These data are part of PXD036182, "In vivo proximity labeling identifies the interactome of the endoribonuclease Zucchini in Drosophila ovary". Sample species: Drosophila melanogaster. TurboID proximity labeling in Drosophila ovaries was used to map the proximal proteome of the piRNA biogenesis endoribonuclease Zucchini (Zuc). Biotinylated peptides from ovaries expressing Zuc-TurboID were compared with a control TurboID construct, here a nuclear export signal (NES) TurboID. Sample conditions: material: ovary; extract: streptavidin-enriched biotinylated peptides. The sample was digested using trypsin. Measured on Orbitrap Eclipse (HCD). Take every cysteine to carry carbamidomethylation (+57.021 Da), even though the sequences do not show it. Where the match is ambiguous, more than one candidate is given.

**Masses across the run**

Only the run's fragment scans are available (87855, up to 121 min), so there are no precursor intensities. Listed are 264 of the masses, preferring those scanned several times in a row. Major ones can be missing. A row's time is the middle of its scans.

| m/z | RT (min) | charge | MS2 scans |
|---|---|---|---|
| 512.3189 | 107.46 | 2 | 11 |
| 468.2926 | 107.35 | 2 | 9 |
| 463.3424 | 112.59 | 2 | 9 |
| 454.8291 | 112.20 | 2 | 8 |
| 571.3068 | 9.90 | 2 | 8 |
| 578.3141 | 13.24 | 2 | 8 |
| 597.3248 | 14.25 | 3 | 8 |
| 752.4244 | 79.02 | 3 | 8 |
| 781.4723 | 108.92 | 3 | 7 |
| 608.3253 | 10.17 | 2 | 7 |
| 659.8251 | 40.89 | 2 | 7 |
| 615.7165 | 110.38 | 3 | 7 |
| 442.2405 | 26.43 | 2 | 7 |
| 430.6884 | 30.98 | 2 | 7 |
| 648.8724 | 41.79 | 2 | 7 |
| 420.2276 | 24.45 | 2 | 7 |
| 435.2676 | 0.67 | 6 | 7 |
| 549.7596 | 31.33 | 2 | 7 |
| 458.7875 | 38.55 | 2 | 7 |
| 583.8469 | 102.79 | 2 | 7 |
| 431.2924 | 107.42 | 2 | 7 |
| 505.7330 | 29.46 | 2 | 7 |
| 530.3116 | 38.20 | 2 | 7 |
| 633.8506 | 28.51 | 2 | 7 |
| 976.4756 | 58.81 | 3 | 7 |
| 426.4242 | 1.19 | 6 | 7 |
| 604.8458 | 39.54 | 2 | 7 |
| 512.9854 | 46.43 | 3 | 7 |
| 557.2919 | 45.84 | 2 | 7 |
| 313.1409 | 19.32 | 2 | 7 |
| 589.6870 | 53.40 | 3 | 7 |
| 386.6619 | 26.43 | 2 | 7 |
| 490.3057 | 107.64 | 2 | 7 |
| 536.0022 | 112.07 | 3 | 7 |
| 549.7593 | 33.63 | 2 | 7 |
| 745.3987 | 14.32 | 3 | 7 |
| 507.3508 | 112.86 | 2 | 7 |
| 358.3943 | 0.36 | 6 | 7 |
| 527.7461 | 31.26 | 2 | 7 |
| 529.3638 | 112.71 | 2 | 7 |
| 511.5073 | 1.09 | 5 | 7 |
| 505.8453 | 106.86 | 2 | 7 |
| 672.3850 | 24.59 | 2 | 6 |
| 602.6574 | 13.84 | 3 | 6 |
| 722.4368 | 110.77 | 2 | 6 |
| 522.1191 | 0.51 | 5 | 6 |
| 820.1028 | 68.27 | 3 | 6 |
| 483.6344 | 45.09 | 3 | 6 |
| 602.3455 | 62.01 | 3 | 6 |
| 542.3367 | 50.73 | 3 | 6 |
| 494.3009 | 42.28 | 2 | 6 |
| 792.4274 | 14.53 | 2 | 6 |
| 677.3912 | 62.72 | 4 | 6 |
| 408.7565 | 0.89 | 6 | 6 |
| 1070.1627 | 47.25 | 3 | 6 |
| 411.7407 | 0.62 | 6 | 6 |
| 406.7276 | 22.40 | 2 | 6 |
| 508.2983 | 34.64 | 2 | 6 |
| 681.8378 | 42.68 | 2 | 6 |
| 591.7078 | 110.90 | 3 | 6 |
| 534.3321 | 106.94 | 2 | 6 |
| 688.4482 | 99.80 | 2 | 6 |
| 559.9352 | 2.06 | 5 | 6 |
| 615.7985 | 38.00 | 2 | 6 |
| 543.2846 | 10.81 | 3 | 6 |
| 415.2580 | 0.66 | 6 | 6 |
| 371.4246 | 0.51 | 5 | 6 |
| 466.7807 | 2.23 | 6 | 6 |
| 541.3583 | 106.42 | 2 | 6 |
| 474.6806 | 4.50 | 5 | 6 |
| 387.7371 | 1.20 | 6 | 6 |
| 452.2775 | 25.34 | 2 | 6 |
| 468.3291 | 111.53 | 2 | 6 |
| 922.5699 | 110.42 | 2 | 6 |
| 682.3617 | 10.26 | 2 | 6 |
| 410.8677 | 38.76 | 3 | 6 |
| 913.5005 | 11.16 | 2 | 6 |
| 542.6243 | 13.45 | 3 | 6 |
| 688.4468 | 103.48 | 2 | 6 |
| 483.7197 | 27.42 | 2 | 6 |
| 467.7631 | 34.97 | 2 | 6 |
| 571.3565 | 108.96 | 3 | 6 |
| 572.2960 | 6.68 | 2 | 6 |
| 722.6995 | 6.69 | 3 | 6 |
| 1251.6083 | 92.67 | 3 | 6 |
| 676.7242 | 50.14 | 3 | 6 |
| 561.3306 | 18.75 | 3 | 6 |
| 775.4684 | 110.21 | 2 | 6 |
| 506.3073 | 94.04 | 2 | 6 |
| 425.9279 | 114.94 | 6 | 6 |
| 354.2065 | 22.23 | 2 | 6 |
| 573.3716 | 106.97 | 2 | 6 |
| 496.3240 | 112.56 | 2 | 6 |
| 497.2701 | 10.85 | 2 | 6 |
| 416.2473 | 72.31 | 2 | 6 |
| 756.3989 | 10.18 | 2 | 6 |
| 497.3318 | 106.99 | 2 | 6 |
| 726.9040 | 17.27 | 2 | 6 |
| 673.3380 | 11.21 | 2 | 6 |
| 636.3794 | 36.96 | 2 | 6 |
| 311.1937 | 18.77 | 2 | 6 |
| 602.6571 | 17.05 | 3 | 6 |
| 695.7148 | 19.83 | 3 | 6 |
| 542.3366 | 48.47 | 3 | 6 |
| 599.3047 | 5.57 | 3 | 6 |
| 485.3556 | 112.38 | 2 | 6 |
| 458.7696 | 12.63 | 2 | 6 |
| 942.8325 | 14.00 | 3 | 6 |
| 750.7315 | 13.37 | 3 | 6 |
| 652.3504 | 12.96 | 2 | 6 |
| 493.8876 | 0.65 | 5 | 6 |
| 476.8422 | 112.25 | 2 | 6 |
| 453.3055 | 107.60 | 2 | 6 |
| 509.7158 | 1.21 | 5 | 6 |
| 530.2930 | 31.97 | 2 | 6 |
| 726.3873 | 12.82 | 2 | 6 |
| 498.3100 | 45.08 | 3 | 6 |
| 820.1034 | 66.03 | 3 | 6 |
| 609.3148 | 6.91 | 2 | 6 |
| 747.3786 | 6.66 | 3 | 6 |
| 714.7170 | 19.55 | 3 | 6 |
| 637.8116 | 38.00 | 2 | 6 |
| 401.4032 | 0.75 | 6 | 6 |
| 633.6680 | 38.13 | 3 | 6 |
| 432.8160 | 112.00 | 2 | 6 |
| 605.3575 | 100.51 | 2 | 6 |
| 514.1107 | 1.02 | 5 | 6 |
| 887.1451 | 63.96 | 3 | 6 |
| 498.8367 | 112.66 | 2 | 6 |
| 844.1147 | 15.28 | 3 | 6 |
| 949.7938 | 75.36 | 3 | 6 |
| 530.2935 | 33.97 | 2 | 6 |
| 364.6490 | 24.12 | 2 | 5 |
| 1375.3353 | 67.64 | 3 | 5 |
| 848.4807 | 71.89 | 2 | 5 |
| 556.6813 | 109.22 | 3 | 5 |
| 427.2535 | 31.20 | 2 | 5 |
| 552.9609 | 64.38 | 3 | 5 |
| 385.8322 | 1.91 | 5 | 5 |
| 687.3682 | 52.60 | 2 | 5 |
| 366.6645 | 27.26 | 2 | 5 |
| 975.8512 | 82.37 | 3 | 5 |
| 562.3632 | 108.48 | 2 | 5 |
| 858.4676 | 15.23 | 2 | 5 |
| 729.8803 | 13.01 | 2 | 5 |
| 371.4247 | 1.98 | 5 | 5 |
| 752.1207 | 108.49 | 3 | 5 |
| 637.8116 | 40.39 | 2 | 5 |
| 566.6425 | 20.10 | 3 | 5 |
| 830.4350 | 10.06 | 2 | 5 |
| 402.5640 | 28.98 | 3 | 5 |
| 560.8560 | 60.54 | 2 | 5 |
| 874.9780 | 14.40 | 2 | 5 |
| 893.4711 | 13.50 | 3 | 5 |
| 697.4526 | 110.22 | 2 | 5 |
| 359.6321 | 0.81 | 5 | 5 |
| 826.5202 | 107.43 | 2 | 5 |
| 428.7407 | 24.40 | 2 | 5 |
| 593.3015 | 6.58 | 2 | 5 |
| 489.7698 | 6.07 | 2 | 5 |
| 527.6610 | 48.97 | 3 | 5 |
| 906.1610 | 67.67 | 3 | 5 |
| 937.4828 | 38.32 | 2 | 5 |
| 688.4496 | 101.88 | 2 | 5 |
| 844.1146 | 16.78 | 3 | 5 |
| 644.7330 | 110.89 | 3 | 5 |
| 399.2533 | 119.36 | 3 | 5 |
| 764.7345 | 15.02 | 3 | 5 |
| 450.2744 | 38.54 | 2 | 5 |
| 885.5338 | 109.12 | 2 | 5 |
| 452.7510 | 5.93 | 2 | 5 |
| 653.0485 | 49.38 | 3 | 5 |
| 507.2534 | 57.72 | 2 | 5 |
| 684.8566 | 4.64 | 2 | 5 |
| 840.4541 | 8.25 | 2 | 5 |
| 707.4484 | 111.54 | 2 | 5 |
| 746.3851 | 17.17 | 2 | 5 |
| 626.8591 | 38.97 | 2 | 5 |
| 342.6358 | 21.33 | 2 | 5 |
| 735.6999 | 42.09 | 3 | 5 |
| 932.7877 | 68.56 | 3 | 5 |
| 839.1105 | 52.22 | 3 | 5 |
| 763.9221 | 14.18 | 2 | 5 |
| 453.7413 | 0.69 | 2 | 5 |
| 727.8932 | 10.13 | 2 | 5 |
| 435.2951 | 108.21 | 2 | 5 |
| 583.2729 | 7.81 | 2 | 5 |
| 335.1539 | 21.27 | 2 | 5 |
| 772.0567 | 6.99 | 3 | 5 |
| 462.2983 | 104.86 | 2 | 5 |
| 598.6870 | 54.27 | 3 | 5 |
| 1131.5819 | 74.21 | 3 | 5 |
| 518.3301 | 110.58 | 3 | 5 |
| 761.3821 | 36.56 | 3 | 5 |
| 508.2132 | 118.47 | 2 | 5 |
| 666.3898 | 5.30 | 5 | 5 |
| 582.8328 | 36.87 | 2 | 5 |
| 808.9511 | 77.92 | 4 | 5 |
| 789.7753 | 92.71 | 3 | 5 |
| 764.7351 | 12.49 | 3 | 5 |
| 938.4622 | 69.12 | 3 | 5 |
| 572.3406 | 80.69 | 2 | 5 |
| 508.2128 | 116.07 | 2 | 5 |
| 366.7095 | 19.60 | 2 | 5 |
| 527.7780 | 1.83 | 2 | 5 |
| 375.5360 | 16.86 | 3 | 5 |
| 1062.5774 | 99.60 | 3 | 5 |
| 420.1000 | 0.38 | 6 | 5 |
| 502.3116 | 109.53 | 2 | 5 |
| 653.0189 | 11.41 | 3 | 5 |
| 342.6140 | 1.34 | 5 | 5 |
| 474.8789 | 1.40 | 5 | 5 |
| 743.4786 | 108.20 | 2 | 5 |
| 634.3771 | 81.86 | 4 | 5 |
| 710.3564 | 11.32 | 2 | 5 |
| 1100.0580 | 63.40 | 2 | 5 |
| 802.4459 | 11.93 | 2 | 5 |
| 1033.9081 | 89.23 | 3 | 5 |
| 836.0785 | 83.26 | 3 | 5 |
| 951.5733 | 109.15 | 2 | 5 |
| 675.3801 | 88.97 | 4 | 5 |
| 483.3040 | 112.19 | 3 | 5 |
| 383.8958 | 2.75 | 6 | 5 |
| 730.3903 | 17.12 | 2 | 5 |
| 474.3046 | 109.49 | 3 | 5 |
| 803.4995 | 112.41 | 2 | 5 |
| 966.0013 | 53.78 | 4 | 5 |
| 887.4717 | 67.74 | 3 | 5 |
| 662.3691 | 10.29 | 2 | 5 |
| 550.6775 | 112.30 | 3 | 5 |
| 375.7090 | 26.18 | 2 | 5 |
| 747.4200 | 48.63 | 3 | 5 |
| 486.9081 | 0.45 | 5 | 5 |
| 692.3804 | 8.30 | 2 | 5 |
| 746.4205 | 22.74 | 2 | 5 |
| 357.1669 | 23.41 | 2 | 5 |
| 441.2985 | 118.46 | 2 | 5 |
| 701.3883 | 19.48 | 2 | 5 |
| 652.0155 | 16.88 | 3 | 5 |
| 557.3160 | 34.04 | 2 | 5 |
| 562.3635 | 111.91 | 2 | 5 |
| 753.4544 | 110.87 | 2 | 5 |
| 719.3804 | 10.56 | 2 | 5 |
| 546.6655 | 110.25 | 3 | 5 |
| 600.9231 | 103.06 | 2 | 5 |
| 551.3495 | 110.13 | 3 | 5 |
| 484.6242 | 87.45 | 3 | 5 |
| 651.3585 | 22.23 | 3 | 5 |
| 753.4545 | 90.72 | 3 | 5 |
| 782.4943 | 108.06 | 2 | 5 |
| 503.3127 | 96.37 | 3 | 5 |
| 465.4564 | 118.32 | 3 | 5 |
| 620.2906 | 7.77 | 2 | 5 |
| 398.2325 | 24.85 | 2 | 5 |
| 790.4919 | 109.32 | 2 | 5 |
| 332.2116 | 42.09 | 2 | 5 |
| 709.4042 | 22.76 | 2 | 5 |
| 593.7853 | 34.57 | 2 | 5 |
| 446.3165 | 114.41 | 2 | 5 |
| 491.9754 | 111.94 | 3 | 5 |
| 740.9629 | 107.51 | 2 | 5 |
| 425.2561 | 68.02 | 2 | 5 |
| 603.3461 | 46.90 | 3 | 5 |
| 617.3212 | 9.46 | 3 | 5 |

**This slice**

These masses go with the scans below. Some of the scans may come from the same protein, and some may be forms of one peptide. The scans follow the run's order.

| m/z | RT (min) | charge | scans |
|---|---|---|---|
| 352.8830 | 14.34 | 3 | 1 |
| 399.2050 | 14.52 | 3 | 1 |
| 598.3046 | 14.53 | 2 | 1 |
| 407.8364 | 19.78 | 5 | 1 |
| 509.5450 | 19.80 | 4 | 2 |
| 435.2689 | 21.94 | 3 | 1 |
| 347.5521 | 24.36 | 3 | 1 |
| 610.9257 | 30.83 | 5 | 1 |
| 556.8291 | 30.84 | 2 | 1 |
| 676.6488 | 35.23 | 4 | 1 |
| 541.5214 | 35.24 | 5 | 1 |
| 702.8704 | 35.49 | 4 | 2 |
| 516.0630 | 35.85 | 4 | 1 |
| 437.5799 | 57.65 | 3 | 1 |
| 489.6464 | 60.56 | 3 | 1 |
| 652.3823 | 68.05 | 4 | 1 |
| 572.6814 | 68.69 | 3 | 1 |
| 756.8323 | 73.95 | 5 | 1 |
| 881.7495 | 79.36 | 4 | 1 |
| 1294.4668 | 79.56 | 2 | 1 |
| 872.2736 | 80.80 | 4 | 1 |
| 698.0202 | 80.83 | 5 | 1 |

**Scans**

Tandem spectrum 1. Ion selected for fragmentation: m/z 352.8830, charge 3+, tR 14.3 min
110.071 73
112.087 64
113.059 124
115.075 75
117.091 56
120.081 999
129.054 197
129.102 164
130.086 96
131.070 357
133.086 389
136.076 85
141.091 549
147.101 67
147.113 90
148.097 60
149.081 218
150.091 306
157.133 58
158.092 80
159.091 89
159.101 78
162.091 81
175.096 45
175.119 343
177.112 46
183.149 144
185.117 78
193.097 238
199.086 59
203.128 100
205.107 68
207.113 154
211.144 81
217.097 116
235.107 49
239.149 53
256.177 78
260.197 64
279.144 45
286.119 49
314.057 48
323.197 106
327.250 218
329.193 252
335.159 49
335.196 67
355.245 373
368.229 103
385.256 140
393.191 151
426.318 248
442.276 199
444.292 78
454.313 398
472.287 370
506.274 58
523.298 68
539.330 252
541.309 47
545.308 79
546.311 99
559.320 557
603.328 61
Ranking:
* RVVVPIAM(+15.99)R (confident, 99%)
From: Large ribosomal subunit protein uL13 (RpL13A, Q9VNE9)
Interpreted peaks: 112.087 is Imm-R-NH3 | 120.081 is b2-NH3^2 | 158.092 is y1-NH3 | 175.119 is y1 | 239.149 is b2-NH3 | 256.177 is b2 | 327.250 is a3 | 329.193 is y3-CH4SO | 355.245 is b3 | 393.191 is y3 | 426.318 is a4 | 442.276 is y4-CH4SO | 454.313 is b4 | 506.274 is y4 | 539.330 is y5-CH4SO | 603.328 is y5

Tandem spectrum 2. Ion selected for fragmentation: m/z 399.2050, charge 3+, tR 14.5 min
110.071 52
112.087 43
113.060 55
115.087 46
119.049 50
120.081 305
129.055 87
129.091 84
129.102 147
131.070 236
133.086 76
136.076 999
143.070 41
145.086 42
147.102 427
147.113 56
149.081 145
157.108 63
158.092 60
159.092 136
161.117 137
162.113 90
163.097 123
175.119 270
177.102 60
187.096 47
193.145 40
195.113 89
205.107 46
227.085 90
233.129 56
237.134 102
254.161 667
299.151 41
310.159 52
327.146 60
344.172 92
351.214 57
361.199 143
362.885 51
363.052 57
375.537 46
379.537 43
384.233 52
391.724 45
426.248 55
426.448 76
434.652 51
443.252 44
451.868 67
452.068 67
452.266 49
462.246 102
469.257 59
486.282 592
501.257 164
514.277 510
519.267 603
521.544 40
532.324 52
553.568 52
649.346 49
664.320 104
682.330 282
Ranking:
* RPPYYGTWR (confident, 99%)
From: Chromatin assembly factor 1, p180 subunit (Caf1-180, Q9W3D1)
Interpreted peaks: 112.087 is Imm-R-NH3 | 136.076 is Imm-Y | 157.108 is y1-H2O | 158.092 is y1-NH3 | 159.092 is Imm-W | 175.119 is y1 | 195.113 is internal PP | 237.134 is b2-NH3 | 254.161 is b2 | 344.172 is y2-NH3 | 351.214 is b3 | 361.199 is y2 | 462.246 is y3 | 486.282 is a4 | 501.257 is y4-H2O | 514.277 is b4 | 519.267 is y4 | 664.320 is y5-H2O | 682.330 is y5

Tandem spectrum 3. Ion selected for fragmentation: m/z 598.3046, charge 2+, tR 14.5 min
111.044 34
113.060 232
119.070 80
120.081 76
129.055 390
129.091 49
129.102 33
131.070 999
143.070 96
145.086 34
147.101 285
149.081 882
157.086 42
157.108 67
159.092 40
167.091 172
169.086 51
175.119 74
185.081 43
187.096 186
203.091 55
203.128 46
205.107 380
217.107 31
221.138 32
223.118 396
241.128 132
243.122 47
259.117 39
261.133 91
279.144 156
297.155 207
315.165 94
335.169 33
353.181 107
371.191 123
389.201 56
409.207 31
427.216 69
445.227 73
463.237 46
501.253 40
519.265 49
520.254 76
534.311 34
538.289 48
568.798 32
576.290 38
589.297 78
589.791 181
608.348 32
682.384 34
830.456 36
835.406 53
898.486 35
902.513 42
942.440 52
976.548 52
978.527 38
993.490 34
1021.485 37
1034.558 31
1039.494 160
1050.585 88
Ranking:
* RPPYYGTWR (fairly confident, 90%)
From: Chromatin assembly factor 1, p180 subunit (Caf1-180, Q9W3D1)
Interpreted peaks: 157.108 is y1-H2O | 159.092 is Imm-W | 175.119 is y1 | 501.253 is y4-H2O | 519.265 is y4 | 520.254 is y8^2 | 589.297 is prec-H2O^2 | 589.791 is prec-NH3^2 | 835.406 is b7 | 942.440 is y7 | 993.490 is a8 | 1021.485 is b8 | 1039.494 is y8

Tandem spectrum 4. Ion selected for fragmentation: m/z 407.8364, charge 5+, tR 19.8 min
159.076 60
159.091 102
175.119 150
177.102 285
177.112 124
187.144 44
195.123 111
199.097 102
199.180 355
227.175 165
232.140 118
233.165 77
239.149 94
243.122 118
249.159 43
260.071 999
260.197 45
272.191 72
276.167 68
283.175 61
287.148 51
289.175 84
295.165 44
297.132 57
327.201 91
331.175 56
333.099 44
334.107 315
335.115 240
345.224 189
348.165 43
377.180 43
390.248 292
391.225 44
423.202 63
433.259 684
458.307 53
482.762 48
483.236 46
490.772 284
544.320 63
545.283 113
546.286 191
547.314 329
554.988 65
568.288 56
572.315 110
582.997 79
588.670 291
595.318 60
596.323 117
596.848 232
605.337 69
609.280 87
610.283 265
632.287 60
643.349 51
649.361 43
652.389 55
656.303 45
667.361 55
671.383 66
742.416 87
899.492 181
Ranking:
* TGLTNRTVVIDGRGHLLGR (confident, 99%)
From: Large ribosomal subunit protein uL13 (RpL13A, Q9VNE9)
Interpreted peaks: 159.076 is b2 | 175.119 is y1 | 232.140 is y2 | 289.175 is y8^3 | 345.224 is y3 | 433.259 is y8^2 | 458.307 is y4 | 490.772 is y9^2 | 547.314 is y10^2 | 554.988 is y15^3 | 588.670 is y16^3 | 596.848 is y11^2 | 605.337 is b12-H2O^2 | 643.349 is b6 | 652.389 is y6

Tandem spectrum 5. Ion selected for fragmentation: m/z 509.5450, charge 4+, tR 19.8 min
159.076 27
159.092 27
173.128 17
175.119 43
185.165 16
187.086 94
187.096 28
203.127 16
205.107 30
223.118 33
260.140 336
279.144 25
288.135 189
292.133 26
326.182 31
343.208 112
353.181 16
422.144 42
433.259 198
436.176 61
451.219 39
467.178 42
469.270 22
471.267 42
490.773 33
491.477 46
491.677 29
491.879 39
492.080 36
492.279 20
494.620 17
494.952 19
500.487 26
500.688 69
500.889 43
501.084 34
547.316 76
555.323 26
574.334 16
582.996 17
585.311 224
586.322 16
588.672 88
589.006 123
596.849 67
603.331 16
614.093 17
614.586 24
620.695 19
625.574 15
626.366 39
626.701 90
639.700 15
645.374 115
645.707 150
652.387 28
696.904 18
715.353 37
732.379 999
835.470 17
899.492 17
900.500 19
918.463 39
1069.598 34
The same neutral mass as scan 4, at another charge and at about the same time. The peaks in common include that scan's b2, y1, y6, y8^2, y9^2, y10^2, y11^2 and y16^3.
Ranking:
* TGLTNRTVVIDGRGHLLGR (confident, 99%)
From: Large ribosomal subunit protein uL13 (RpL13A, Q9VNE9)
Interpreted peaks: 159.076 is b2 | 175.119 is y1 | 433.259 is y8^2 | 490.773 is y9^2 | 547.316 is y10^2 | 588.672 is y16^3 | 589.006 is y16^3 iso1 | 596.849 is y11^2 | 626.366 is y17^3 | 645.374 is y18^3 | 645.707 is y18^3 iso1 | 652.387 is y6 | 696.904 is y13^2

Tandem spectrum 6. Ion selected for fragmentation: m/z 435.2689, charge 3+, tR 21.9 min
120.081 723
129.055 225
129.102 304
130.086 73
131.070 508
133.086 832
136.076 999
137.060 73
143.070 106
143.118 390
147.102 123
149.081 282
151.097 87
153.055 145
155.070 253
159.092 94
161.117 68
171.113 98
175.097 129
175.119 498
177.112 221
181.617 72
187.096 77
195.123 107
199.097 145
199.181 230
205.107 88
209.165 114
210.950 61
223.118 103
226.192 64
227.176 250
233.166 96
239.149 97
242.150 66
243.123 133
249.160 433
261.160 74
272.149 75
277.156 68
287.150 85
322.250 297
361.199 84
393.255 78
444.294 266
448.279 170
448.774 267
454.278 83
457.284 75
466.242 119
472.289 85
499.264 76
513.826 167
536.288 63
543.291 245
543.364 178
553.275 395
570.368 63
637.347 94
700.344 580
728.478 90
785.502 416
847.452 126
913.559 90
Ranking:
* YLLQGGKVAVVR via the M+1 peak (confident, 99%)
From: Large ribosomal subunit protein uL13 (RpL13A, Q9VNE9)
Interpreted peaks: 136.076 is Imm-Y | 175.119 is y1 | 249.160 is a2 | 277.156 is b2 | 393.255 is y8^2 | 444.294 is y4 | 448.774 is y9-NH3^2 | 457.284 is y9^2 | 513.826 is y10^2 | 543.364 is y5 | 570.368 is y11^2 | 728.478 is y7 | 785.502 is y8 | 913.559 is y9

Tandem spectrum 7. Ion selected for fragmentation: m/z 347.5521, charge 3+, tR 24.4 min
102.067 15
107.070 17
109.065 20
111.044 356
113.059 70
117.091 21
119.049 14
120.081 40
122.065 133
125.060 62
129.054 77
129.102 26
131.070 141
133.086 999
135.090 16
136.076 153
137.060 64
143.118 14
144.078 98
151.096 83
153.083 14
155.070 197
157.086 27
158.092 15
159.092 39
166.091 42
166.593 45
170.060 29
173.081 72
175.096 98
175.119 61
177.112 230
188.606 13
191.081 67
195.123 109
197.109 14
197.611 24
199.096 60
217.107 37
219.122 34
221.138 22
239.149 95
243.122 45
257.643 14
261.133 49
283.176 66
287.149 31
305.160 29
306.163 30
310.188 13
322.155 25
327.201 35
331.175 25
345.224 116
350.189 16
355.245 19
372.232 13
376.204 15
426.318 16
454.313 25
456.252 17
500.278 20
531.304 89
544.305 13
Relative to scan 1, this peptide measures about 15.99 Da lighter. Shared peaks include scan 1's b3, b4 and y1.
Ranking:
* RVVVPIAMR (fairly confident, 90%)
From: Large ribosomal subunit protein uL13 (RpL13A, Q9VNE9)
Interpreted peaks: 120.081 is b2-NH3^2 | 158.092 is y1-NH3 | 175.119 is y1 | 239.149 is b2-NH3 | 306.163 is y2 | 355.245 is b3 | 426.318 is a4 | 454.313 is b4

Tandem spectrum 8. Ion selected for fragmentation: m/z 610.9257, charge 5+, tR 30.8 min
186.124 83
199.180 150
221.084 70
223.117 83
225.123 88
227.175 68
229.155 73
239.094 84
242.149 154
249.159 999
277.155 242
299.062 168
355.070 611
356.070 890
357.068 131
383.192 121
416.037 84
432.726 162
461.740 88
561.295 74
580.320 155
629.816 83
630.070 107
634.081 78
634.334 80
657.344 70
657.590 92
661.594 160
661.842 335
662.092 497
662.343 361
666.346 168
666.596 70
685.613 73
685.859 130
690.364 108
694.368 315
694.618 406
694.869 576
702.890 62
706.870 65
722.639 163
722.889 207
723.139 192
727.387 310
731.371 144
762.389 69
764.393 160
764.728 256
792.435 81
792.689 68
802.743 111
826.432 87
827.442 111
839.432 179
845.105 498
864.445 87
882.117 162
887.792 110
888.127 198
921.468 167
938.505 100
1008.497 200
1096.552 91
Ranking:
* YLLQGGKVAVVRCEELNLSGHFYRNK (fairly confident, 90%)
From: Large ribosomal subunit protein uL13 (RpL13A, Q9VNE9)
Interpreted peaks: 249.159 is a2 | 277.155 is b2 | 432.726 is y6^2 | 561.295 is y9^2 | 580.320 is y4 | 666.346 is y11-NH3^2 | 727.387 is y5 | 731.371 is y18^3 | 764.393 is y19^3 | 764.728 is y19^3 iso1 | 845.105 is y22^3 | 864.445 is y6 | 887.792 is y23^3 | 888.127 is y23^3 iso1 | 921.468 is y7 | 1008.497 is y8 | 1096.552 is y18^2

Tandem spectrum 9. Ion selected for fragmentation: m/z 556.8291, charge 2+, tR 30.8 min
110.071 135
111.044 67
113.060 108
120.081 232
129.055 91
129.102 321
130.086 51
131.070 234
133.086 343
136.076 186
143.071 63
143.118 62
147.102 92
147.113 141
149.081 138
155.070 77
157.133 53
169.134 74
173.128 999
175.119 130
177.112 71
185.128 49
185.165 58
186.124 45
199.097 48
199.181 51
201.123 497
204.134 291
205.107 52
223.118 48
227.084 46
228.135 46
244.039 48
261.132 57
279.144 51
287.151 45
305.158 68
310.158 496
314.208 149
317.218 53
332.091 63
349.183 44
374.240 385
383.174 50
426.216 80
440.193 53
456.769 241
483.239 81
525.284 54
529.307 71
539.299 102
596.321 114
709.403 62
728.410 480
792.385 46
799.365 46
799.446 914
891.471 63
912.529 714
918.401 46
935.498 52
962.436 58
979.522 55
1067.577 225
Ranking:
* SLIAK(+226.08)GLGK (fairly confident, 90%)
From: Relative of woc, isoform C (row, A0A0B4KER0)
Interpreted peaks: 129.102 is y1-H2O | 130.086 is y1-NH3 | 147.113 is y1 | 157.133 is internal IA-CO | 173.128 is a2 | 185.128 is internal IA | 186.124 is y2-H2O | 201.123 is b2 | 204.134 is y2 | 228.135 is internal GLG | 314.208 is b3 | 317.218 is y3 | 374.240 is y4 | 426.216 is internal AK(+226.08) | 456.769 is y7^2 | 483.239 is internal AK(+226.08)G | 525.284 is internal K(+226.08)GL | 539.299 is internal IAK(+226.08) | 596.321 is internal IAK(+226.08)G | 728.410 is y5 | 799.446 is y6 | 912.529 is y7

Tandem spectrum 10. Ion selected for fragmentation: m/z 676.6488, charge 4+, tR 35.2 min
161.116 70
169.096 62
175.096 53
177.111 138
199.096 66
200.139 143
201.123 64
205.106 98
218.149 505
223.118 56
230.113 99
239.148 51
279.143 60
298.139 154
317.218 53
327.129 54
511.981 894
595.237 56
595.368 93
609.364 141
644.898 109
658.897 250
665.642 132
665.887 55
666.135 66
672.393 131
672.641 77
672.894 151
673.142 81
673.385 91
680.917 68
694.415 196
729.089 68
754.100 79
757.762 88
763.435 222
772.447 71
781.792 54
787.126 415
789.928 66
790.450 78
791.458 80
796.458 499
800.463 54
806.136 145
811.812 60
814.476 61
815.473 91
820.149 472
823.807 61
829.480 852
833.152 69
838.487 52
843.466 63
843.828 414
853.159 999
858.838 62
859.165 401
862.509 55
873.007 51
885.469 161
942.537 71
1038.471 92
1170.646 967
Ranking:
* TGLTNRTVVIDGRGHLLGRLASVVAK (fairly confident, 90%)
From: Large ribosomal subunit protein uL13 (RpL13A, Q9VNE9)
Interpreted peaks: 200.139 is y2-H2O | 201.123 is y2-NH3 | 218.149 is y2 | 317.218 is y3 | 511.981 is y15^3 | 672.393 is prec-NH3^4 | 672.641 is prec-NH3^4 iso1 | 672.894 is prec-NH3^4 iso2 | 673.142 is prec-NH3^4 iso3 | 763.435 is b22^3 | 796.458 is b23^3 | 815.473 is a8 | 829.480 is b24^3 | 843.466 is b8 | 853.159 is b25^3 | 873.007 is y17-NH3^2 | 942.537 is b9 | 1170.646 is b11

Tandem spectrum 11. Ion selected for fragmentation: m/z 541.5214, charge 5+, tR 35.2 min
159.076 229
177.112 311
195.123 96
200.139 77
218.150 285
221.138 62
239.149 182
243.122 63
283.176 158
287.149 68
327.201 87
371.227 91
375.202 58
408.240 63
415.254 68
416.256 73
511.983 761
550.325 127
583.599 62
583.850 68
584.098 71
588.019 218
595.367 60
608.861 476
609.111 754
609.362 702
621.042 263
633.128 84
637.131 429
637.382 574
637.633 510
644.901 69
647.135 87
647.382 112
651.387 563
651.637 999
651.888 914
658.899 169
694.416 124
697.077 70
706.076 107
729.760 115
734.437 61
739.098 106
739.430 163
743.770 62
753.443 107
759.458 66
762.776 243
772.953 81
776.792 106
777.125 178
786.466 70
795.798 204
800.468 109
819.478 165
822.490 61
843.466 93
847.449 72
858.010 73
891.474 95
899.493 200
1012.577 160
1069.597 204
The same neutral mass as scan 10, at another charge and at about the same time. Shared peaks include that scan's b8, y2 and y15^3.
Ranking:
* TGLTNRTVVIDGRGHLLGRLASVVAK (fairly confident, 90%)
From: Large ribosomal subunit protein uL13 (RpL13A, Q9VNE9)
Interpreted peaks: 159.076 is b2 | 200.139 is y2-H2O | 218.150 is y2 | 511.983 is y15^3 | 550.325 is y16^3 | 588.019 is y17^3 | 621.042 is y18^3 | 843.466 is b8

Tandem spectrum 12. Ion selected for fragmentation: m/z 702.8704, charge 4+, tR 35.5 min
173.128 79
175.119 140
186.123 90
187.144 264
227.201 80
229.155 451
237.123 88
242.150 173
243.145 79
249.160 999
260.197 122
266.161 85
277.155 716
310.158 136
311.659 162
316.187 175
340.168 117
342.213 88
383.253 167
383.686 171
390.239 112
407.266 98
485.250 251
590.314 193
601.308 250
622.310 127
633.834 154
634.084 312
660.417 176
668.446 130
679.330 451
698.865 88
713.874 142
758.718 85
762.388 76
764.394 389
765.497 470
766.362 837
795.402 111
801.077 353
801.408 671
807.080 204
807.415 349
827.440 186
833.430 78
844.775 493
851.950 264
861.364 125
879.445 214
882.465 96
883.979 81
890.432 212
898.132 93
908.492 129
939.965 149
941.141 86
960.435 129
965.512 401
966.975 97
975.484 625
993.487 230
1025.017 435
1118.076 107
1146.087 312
Compared with scan 8, this peptide measures about 242.14 Da lighter. Shared peaks include scan 8's b2. Shifted by that mass, divided by the ion's charge: that scan's y5 to 485.250 (y3 here), y6 to 622.310 (y4 here), y6^2 to 311.659 (y4^2 here), y7 to 679.330 (y5 here), y8 to 766.362 (y6 here).
Ranking:
* YLLQGGKVAVVRCEELNLSGHFYR (confident, 99%)
From: Large ribosomal subunit protein uL13 (RpL13A, Q9VNE9)
Interpreted peaks: 175.119 is y1 | 186.123 is internal GK | 242.150 is internal LQ | 243.145 is internal GGK | 249.160 is a2 | 277.155 is b2 | 311.659 is y4^2 | 340.168 is y5^2 | 342.213 is internal GGKV | 383.686 is y6^2 | 390.239 is b3 | 485.250 is y3 | 622.310 is y4 | 633.834 is y22^4 | 634.084 is y22^4 iso1 | 679.330 is y5 | 764.394 is y20^3 | 766.362 is y6 | 807.080 is y21^3 | 807.415 is y21^3 iso1 | 844.775 is y22^3 | 851.950 is b15^2 | 879.445 is y7 | 882.465 is y23^3 | 890.432 is y14^2 | 908.492 is b16^2 | 939.965 is y15^2 | 965.512 is b17^2 | 966.975 is y16-NH3^2 | 975.484 is y16^2 | 993.487 is y8 | 1025.017 is y17^2 | 1146.087 is y20^2

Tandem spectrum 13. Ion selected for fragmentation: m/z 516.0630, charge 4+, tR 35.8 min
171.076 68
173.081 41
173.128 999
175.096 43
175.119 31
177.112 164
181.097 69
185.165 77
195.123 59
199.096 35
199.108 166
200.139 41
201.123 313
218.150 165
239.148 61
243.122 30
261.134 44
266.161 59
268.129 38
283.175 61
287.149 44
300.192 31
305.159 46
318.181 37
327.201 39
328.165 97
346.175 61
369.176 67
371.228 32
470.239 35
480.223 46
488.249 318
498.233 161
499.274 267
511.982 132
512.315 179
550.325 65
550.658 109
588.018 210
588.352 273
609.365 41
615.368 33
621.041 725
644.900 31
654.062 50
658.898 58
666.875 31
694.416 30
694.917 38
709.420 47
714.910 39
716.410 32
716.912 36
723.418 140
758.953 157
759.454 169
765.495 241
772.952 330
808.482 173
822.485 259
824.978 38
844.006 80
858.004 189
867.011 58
Compared with scan 10, this peptide measures about 642.34 Da lighter. Shared peaks include scan 10's y2 and y15^3. Shifted by that mass, divided by the ion's charge: that scan's b8 to 201.123 (b2 here), b9 to 300.192 (b3 here), b24^3 to 615.368 (b18^3 here).
Ranking:
* TVVIDGRGHLLGRLASVVAK (fairly confident, 90%)
From: Large ribosomal subunit protein uL13 (RpL13A, Q9VNE9)
Interpreted peaks: 173.128 is a2 | 200.139 is y2-H2O | 201.123 is b2 | 218.150 is y2 | 300.192 is b3 | 371.228 is internal LASV | 511.982 is y15^3 | 512.315 is y15^3 iso1 | 550.325 is y16^3 | 550.658 is y16^3 iso1 | 588.018 is y17^3 | 588.352 is y17^3 iso1 | 615.368 is b18^3 | 621.041 is y18^3 | 654.062 is y19^3 | 723.418 is b7-H2O | 758.953 is y15-NH3^2 | 759.454 is y15-NH3^2 iso1 | 824.978 is y16^2

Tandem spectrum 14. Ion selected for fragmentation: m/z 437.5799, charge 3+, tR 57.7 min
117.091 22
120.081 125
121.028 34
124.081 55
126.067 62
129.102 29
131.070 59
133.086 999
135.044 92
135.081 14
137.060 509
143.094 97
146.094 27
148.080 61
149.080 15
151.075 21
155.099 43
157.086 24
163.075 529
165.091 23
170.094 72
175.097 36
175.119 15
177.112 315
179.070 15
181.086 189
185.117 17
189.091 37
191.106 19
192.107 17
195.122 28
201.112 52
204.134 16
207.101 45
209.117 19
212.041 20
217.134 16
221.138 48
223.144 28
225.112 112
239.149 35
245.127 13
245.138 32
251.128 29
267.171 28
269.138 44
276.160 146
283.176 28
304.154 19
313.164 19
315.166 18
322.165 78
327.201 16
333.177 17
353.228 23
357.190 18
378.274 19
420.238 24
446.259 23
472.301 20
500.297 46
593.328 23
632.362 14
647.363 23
Ranking:
* RPVFFAFLEGK (fairly confident, 90%)
From: Relative of woc, isoform C (row, A0A0B4KER0)
Interpreted peaks: 120.081 is Imm-F | 129.102 is y1-H2O | 204.134 is y2 | 315.166 is y3-H2O | 333.177 is y3 | 353.228 is b3 | 446.259 is y4 | 472.301 is a4 | 500.297 is b4 | 593.328 is y5 | 647.363 is b5

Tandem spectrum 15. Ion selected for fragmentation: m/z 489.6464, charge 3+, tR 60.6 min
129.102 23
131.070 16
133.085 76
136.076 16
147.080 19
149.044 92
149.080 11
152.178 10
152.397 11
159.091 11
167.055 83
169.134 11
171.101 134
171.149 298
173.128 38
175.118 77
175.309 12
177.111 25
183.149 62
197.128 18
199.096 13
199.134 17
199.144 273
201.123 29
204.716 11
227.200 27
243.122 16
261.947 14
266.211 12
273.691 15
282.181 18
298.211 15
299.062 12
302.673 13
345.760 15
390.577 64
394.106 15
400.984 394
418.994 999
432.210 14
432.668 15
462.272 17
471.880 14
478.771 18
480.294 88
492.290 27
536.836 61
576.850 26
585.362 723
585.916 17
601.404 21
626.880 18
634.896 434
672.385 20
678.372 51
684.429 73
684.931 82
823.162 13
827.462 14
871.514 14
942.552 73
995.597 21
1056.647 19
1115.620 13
Ranking:
* VVVPIAMRVLTLR (confident, 99%)
From: Large ribosomal subunit protein uL13 (RpL13A, Q9VNE9)
Interpreted peaks: 169.134 is internal VP-CO | 171.149 is a2 | 175.118 is y1 | 197.128 is internal VP | 199.144 is b2 | 282.181 is internal PIA | 298.211 is b3 | 390.577 is y10^3 | 480.294 is y8^2 | 536.836 is y9^2 | 576.850 is y10-NH3^2 | 585.362 is y10^2 | 601.404 is y5 | 634.896 is y11^2 | 684.429 is y12^2 | 684.931 is y12^2 iso1 | 871.514 is y7-NH3 | 942.552 is y8-NH3

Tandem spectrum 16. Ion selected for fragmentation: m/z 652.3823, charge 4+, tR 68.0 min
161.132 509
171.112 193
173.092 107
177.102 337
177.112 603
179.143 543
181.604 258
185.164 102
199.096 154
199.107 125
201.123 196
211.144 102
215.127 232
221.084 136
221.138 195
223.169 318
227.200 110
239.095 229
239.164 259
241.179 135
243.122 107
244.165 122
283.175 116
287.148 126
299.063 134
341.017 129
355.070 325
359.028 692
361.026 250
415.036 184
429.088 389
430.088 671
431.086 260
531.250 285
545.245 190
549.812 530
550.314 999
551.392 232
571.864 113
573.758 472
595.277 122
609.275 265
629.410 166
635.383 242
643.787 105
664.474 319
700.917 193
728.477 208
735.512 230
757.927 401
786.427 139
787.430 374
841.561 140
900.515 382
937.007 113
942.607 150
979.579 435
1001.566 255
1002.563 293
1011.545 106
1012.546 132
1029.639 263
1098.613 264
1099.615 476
Ranking:
* KPLVIIAEDIDGEALSTLVVNRLK (fairly confident, 90%)
From: Heat shock protein 60A (Hsp60A, O02649)
Interpreted peaks: 211.144 is b4-NH3^2 | 551.392 is b5 | 571.864 is y10^2 | 629.410 is y5 | 664.474 is b6 | 728.477 is y6 | 735.512 is b7 | 757.927 is y14^2 | 841.561 is y7 | 942.607 is y8 | 979.579 is b9 | 1029.639 is y9

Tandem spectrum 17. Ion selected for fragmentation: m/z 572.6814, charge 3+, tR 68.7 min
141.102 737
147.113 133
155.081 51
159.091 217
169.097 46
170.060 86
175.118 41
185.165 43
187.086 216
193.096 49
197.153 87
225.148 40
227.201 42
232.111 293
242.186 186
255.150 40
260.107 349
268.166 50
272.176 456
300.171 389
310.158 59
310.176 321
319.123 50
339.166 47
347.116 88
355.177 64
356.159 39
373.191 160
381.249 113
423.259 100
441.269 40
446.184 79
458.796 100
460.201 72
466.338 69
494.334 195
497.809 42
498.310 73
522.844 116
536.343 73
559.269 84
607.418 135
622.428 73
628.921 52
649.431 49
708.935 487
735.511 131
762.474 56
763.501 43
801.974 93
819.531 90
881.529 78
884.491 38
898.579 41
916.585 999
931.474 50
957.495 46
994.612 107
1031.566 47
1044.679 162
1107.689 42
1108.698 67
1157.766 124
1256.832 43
Ranking:
* LWCVLKPGLLLIYK (confident, 99%)
From: Oxysterol-binding protein (Orp8, A0A0B4JCZ0)
Interpreted peaks: 147.113 is y1 | 155.081 is internal PG | 159.091 is Imm-W | 232.111 is internal CV-CO | 242.186 is internal LK | 260.107 is internal CV | 268.166 is internal PGL | 272.176 is a2 | 300.171 is b2 | 310.176 is y2 | 319.123 is internal WC-CO | 347.116 is internal WC | 373.191 is internal CVL | 381.249 is internal PGLL | 423.259 is y3 | 446.184 is internal WCV | 458.796 is y8^2 | 460.201 is b3 | 494.334 is internal PGLLL | 522.844 is y9^2 | 536.343 is y4 | 559.269 is b4 | 607.418 is internal PGLLLI | 628.921 is y11^2 | 649.431 is y5 | 708.935 is y12^2 | 801.974 is y13^2 | 819.531 is y7 | 916.585 is y8 | 1044.679 is y9 | 1157.766 is y10 | 1256.832 is y11

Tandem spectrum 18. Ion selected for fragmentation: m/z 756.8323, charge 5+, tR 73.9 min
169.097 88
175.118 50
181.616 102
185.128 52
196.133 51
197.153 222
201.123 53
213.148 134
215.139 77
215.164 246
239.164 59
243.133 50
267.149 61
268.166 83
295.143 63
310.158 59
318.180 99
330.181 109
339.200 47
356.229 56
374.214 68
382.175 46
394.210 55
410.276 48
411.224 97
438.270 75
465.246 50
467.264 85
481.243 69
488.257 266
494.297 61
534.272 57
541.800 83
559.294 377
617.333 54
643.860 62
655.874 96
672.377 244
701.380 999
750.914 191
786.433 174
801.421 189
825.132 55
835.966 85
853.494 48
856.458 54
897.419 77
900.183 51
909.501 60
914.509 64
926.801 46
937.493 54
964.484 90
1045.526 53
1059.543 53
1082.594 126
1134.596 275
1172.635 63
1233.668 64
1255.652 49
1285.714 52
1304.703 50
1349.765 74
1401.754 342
Ranking:
* GAKVEFQDALLLLSEKKISSVQSIIPALELANAQR (fairly confident, 90%)
From: Heat shock protein 60A (Hsp60A, O02649)
Interpreted peaks: 175.118 is y1 | 339.200 is b4-NH3 | 356.229 is b4 | 374.214 is y3 | 411.224 is internal PALE | 467.264 is b5-H2O | 488.257 is y4 | 541.800 is y10^2 | 559.294 is y5 | 672.377 is y6 | 801.421 is y7 | 900.183 is b25^3 | 914.509 is y8 | 1059.543 is b10 | 1082.594 is y10 | 1172.635 is b11 | 1285.714 is b12 | 1349.765 is b25^2

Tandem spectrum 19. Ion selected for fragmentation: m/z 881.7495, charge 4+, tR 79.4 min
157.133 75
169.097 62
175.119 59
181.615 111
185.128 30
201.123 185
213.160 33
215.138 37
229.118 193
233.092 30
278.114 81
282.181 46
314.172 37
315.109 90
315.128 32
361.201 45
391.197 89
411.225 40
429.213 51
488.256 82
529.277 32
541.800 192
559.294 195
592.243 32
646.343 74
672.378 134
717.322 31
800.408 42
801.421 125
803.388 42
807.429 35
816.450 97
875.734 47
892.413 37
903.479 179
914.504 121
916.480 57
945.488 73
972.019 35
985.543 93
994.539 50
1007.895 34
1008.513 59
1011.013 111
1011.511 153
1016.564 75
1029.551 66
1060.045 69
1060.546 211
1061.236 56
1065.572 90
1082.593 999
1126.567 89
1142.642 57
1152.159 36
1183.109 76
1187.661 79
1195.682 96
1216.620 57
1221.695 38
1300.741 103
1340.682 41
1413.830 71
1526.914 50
Against scan 18, this peptide measures about 256.16 Da lighter. The peaks in common include scan 18's y1, y4, y5, y6, y7, y8, y10 and y10^2. Moved by the same mass, divided by the ion's charge: scan 18's b10 to 803.388 (b7 here), b11 to 916.480 (b8 here), b12 to 1029.551 (b9 here), b25^2 to 1221.695 (b22^2 here).
Ranking:
* VEFQDALLLLSEKKISSVQSIIPALELANAQR (fairly confident, 90%)
From: Heat shock protein 60A (Hsp60A, O02649)
Interpreted peaks: 157.133 is internal AL-CO | 169.097 is internal PA | 175.119 is y1 | 185.128 is internal AL | 201.123 is a2 | 229.118 is b2 | 282.181 is internal IPA | 314.172 is internal ALE | 315.128 is internal QDA | 411.225 is internal PALE | 488.256 is y4 | 541.800 is y10^2 | 559.294 is y5 | 672.378 is y6 | 801.421 is y7 | 803.388 is b7 | 914.504 is y8 | 916.480 is b8 | 985.543 is y9 | 1029.551 is b9 | 1065.572 is y10-NH3 | 1082.593 is y10 | 1142.642 is b10 | 1195.682 is y11 | 1221.695 is b22^2

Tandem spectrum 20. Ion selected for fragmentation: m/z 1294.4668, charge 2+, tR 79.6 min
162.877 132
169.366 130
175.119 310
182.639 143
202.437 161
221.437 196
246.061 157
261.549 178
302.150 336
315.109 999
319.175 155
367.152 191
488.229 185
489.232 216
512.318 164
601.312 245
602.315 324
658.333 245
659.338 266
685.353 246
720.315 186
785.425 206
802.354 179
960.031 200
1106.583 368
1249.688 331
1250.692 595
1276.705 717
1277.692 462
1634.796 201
Ranking: no peptide assigned

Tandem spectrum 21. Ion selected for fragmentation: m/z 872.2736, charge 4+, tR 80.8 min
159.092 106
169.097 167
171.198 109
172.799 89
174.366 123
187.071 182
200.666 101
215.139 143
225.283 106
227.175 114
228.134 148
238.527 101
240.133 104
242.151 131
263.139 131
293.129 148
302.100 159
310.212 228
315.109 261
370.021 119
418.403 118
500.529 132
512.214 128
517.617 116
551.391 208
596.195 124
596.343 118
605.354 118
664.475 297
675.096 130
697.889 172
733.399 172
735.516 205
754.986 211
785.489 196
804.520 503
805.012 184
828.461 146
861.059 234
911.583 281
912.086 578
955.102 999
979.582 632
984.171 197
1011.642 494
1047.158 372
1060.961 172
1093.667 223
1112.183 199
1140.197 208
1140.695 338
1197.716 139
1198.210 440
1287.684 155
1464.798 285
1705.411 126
Compared with scan 16, this peptide measures about 879.57 Da heavier. The peaks in common include scan 16's b5, b6, b7 and b9. Moved by the same mass, divided by the ion's charge: scan 16's y10^2 to 1011.642 (y19^2 here), y14^2 to 1197.716 (y23^2 here).
Ranking:
* KPLVIIAEDIDGEALSTLVVNRLKIGLQVAAVK (fairly confident, 90%)
From: Heat shock protein 60A (Hsp60A, O02649)
Interpreted peaks: 187.071 is internal GE | 215.139 is internal TL | 227.175 is internal II | 228.134 is internal QV | 242.151 is internal LQ | 302.100 is internal DGE | 310.212 is internal PLV | 551.391 is b5 | 664.475 is b6 | 735.516 is b7 | 754.986 is y14^2 | 785.489 is y8 | 804.520 is y15^2 | 861.059 is y16^2 | 911.583 is y17^2 | 912.086 is y17^2 iso1 | 955.102 is y18^2 | 979.582 is b9 | 1011.642 is y19^2 | 1047.158 is y20^2 | 1140.197 is y22^2 | 1140.695 is y22^2 iso1 | 1197.716 is y23^2 | 1464.798 is b14

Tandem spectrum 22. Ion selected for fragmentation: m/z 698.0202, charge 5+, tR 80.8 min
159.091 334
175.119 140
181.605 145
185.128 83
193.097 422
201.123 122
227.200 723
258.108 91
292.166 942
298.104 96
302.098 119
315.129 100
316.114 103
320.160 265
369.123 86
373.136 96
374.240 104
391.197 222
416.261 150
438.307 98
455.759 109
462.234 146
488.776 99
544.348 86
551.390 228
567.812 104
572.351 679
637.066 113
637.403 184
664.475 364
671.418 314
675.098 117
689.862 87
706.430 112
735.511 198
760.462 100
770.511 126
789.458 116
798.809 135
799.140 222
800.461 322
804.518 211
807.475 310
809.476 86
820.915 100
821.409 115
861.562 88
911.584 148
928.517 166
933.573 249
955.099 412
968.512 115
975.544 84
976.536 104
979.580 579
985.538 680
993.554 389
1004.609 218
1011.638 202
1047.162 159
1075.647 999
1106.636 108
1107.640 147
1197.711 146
The same neutral mass as scan 21, at another charge and at about the same time. Recurring here: scan 21's b7, b9, y15^2, y17^2, y18^2, y19^2, y20^2 and y23^2.
Ranking:
* KPLVIIAEDIDGEALSTLVVNRLKIGLQVAAVK (fairly confident, 90%)
From: Heat shock protein 60A (Hsp60A, O02649)
Interpreted peaks: 258.108 is internal GEA | 298.104 is internal AED-H2O | 302.098 is internal DGE | 316.114 is internal AED | 373.136 is internal DGEA | 438.307 is b4 | 551.390 is b5 | 637.066 is y18^3 | 637.403 is y18^3 iso1 | 664.475 is b6 | 735.511 is b7 | 760.462 is y22^3 | 798.809 is y23^3 | 799.140 is y23^3 iso1 | 804.518 is y15^2 | 911.584 is y17^2 | 955.099 is y18^2 | 979.580 is b9 | 1011.638 is y19^2 | 1047.162 is y20^2 | 1075.647 is b10-NH3 | 1197.711 is y23^2

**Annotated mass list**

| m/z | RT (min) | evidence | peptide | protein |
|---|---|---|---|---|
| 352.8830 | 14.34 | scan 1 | RVVVPIAM(+15.99)R | RpL13A |
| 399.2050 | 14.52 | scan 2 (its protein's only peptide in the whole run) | RPPYYGTWR | Caf1-180 (rests on one peptide) |
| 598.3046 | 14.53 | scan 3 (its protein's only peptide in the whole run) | RPPYYGTWR | Caf1-180 (rests on one peptide) |
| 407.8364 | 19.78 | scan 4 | TGLTNRTVVIDGRGHLLGR | RpL13A |
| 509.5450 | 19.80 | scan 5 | TGLTNRTVVIDGRGHLLGR | RpL13A |
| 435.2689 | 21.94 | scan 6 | YLLQGGKVAVVR via the M+1 peak | RpL13A |
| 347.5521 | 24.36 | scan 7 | RVVVPIAMR | RpL13A |
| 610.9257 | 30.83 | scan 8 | YLLQGGKVAVVRCEELNLSGHFYRNK | RpL13A |
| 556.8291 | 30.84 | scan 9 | SLIAK(+226.08)GLGK | row |
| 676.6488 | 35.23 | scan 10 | TGLTNRTVVIDGRGHLLGRLASVVAK | RpL13A |
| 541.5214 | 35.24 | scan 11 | TGLTNRTVVIDGRGHLLGRLASVVAK | RpL13A |
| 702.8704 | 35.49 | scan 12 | YLLQGGKVAVVRCEELNLSGHFYR | RpL13A |
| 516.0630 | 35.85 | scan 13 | TVVIDGRGHLLGRLASVVAK | RpL13A |
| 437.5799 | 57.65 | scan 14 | RPVFFAFLEGK | row |
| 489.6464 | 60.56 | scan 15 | VVVPIAMRVLTLR | RpL13A |
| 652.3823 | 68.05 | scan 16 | KPLVIIAEDIDGEALSTLVVNRLK | Hsp60A |
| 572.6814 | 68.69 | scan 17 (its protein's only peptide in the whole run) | LWCVLKPGLLLIYK | Orp8 (rests on one peptide) |
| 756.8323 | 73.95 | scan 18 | GAKVEFQDALLLLSEKKISSVQSIIPALELANAQR | Hsp60A |
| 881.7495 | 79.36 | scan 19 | VEFQDALLLLSEKKISSVQSIIPALELANAQR | Hsp60A |
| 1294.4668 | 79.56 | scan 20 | unlabelled | - |
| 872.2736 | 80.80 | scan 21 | KPLVIIAEDIDGEALSTLVVNRLKIGLQVAAVK | Hsp60A |
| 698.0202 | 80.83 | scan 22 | KPLVIIAEDIDGEALSTLVVNRLKIGLQVAAVK | Hsp60A |

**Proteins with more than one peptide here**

- Scans 1, 4, 5, 6, 7, 8, 10, 11, 12, 13 and 15: 8 peptides of Large ribosomal subunit protein uL13 (RpL13A, Q9VNE9). These scans cover residues 2-53 and 119-132 of its 205 residues.
- Scans 9 and 14: 2 peptides of Relative of woc, isoform C (row, A0A0B4KER0). These scans cover residues 676-684 and 972-982 of its 1301 residues.
- Scans 16, 18, 19, 21 and 22: 4 peptides of Heat shock protein 60A (Hsp60A, O02649). These scans cover residues 230-297 of its 573 residues.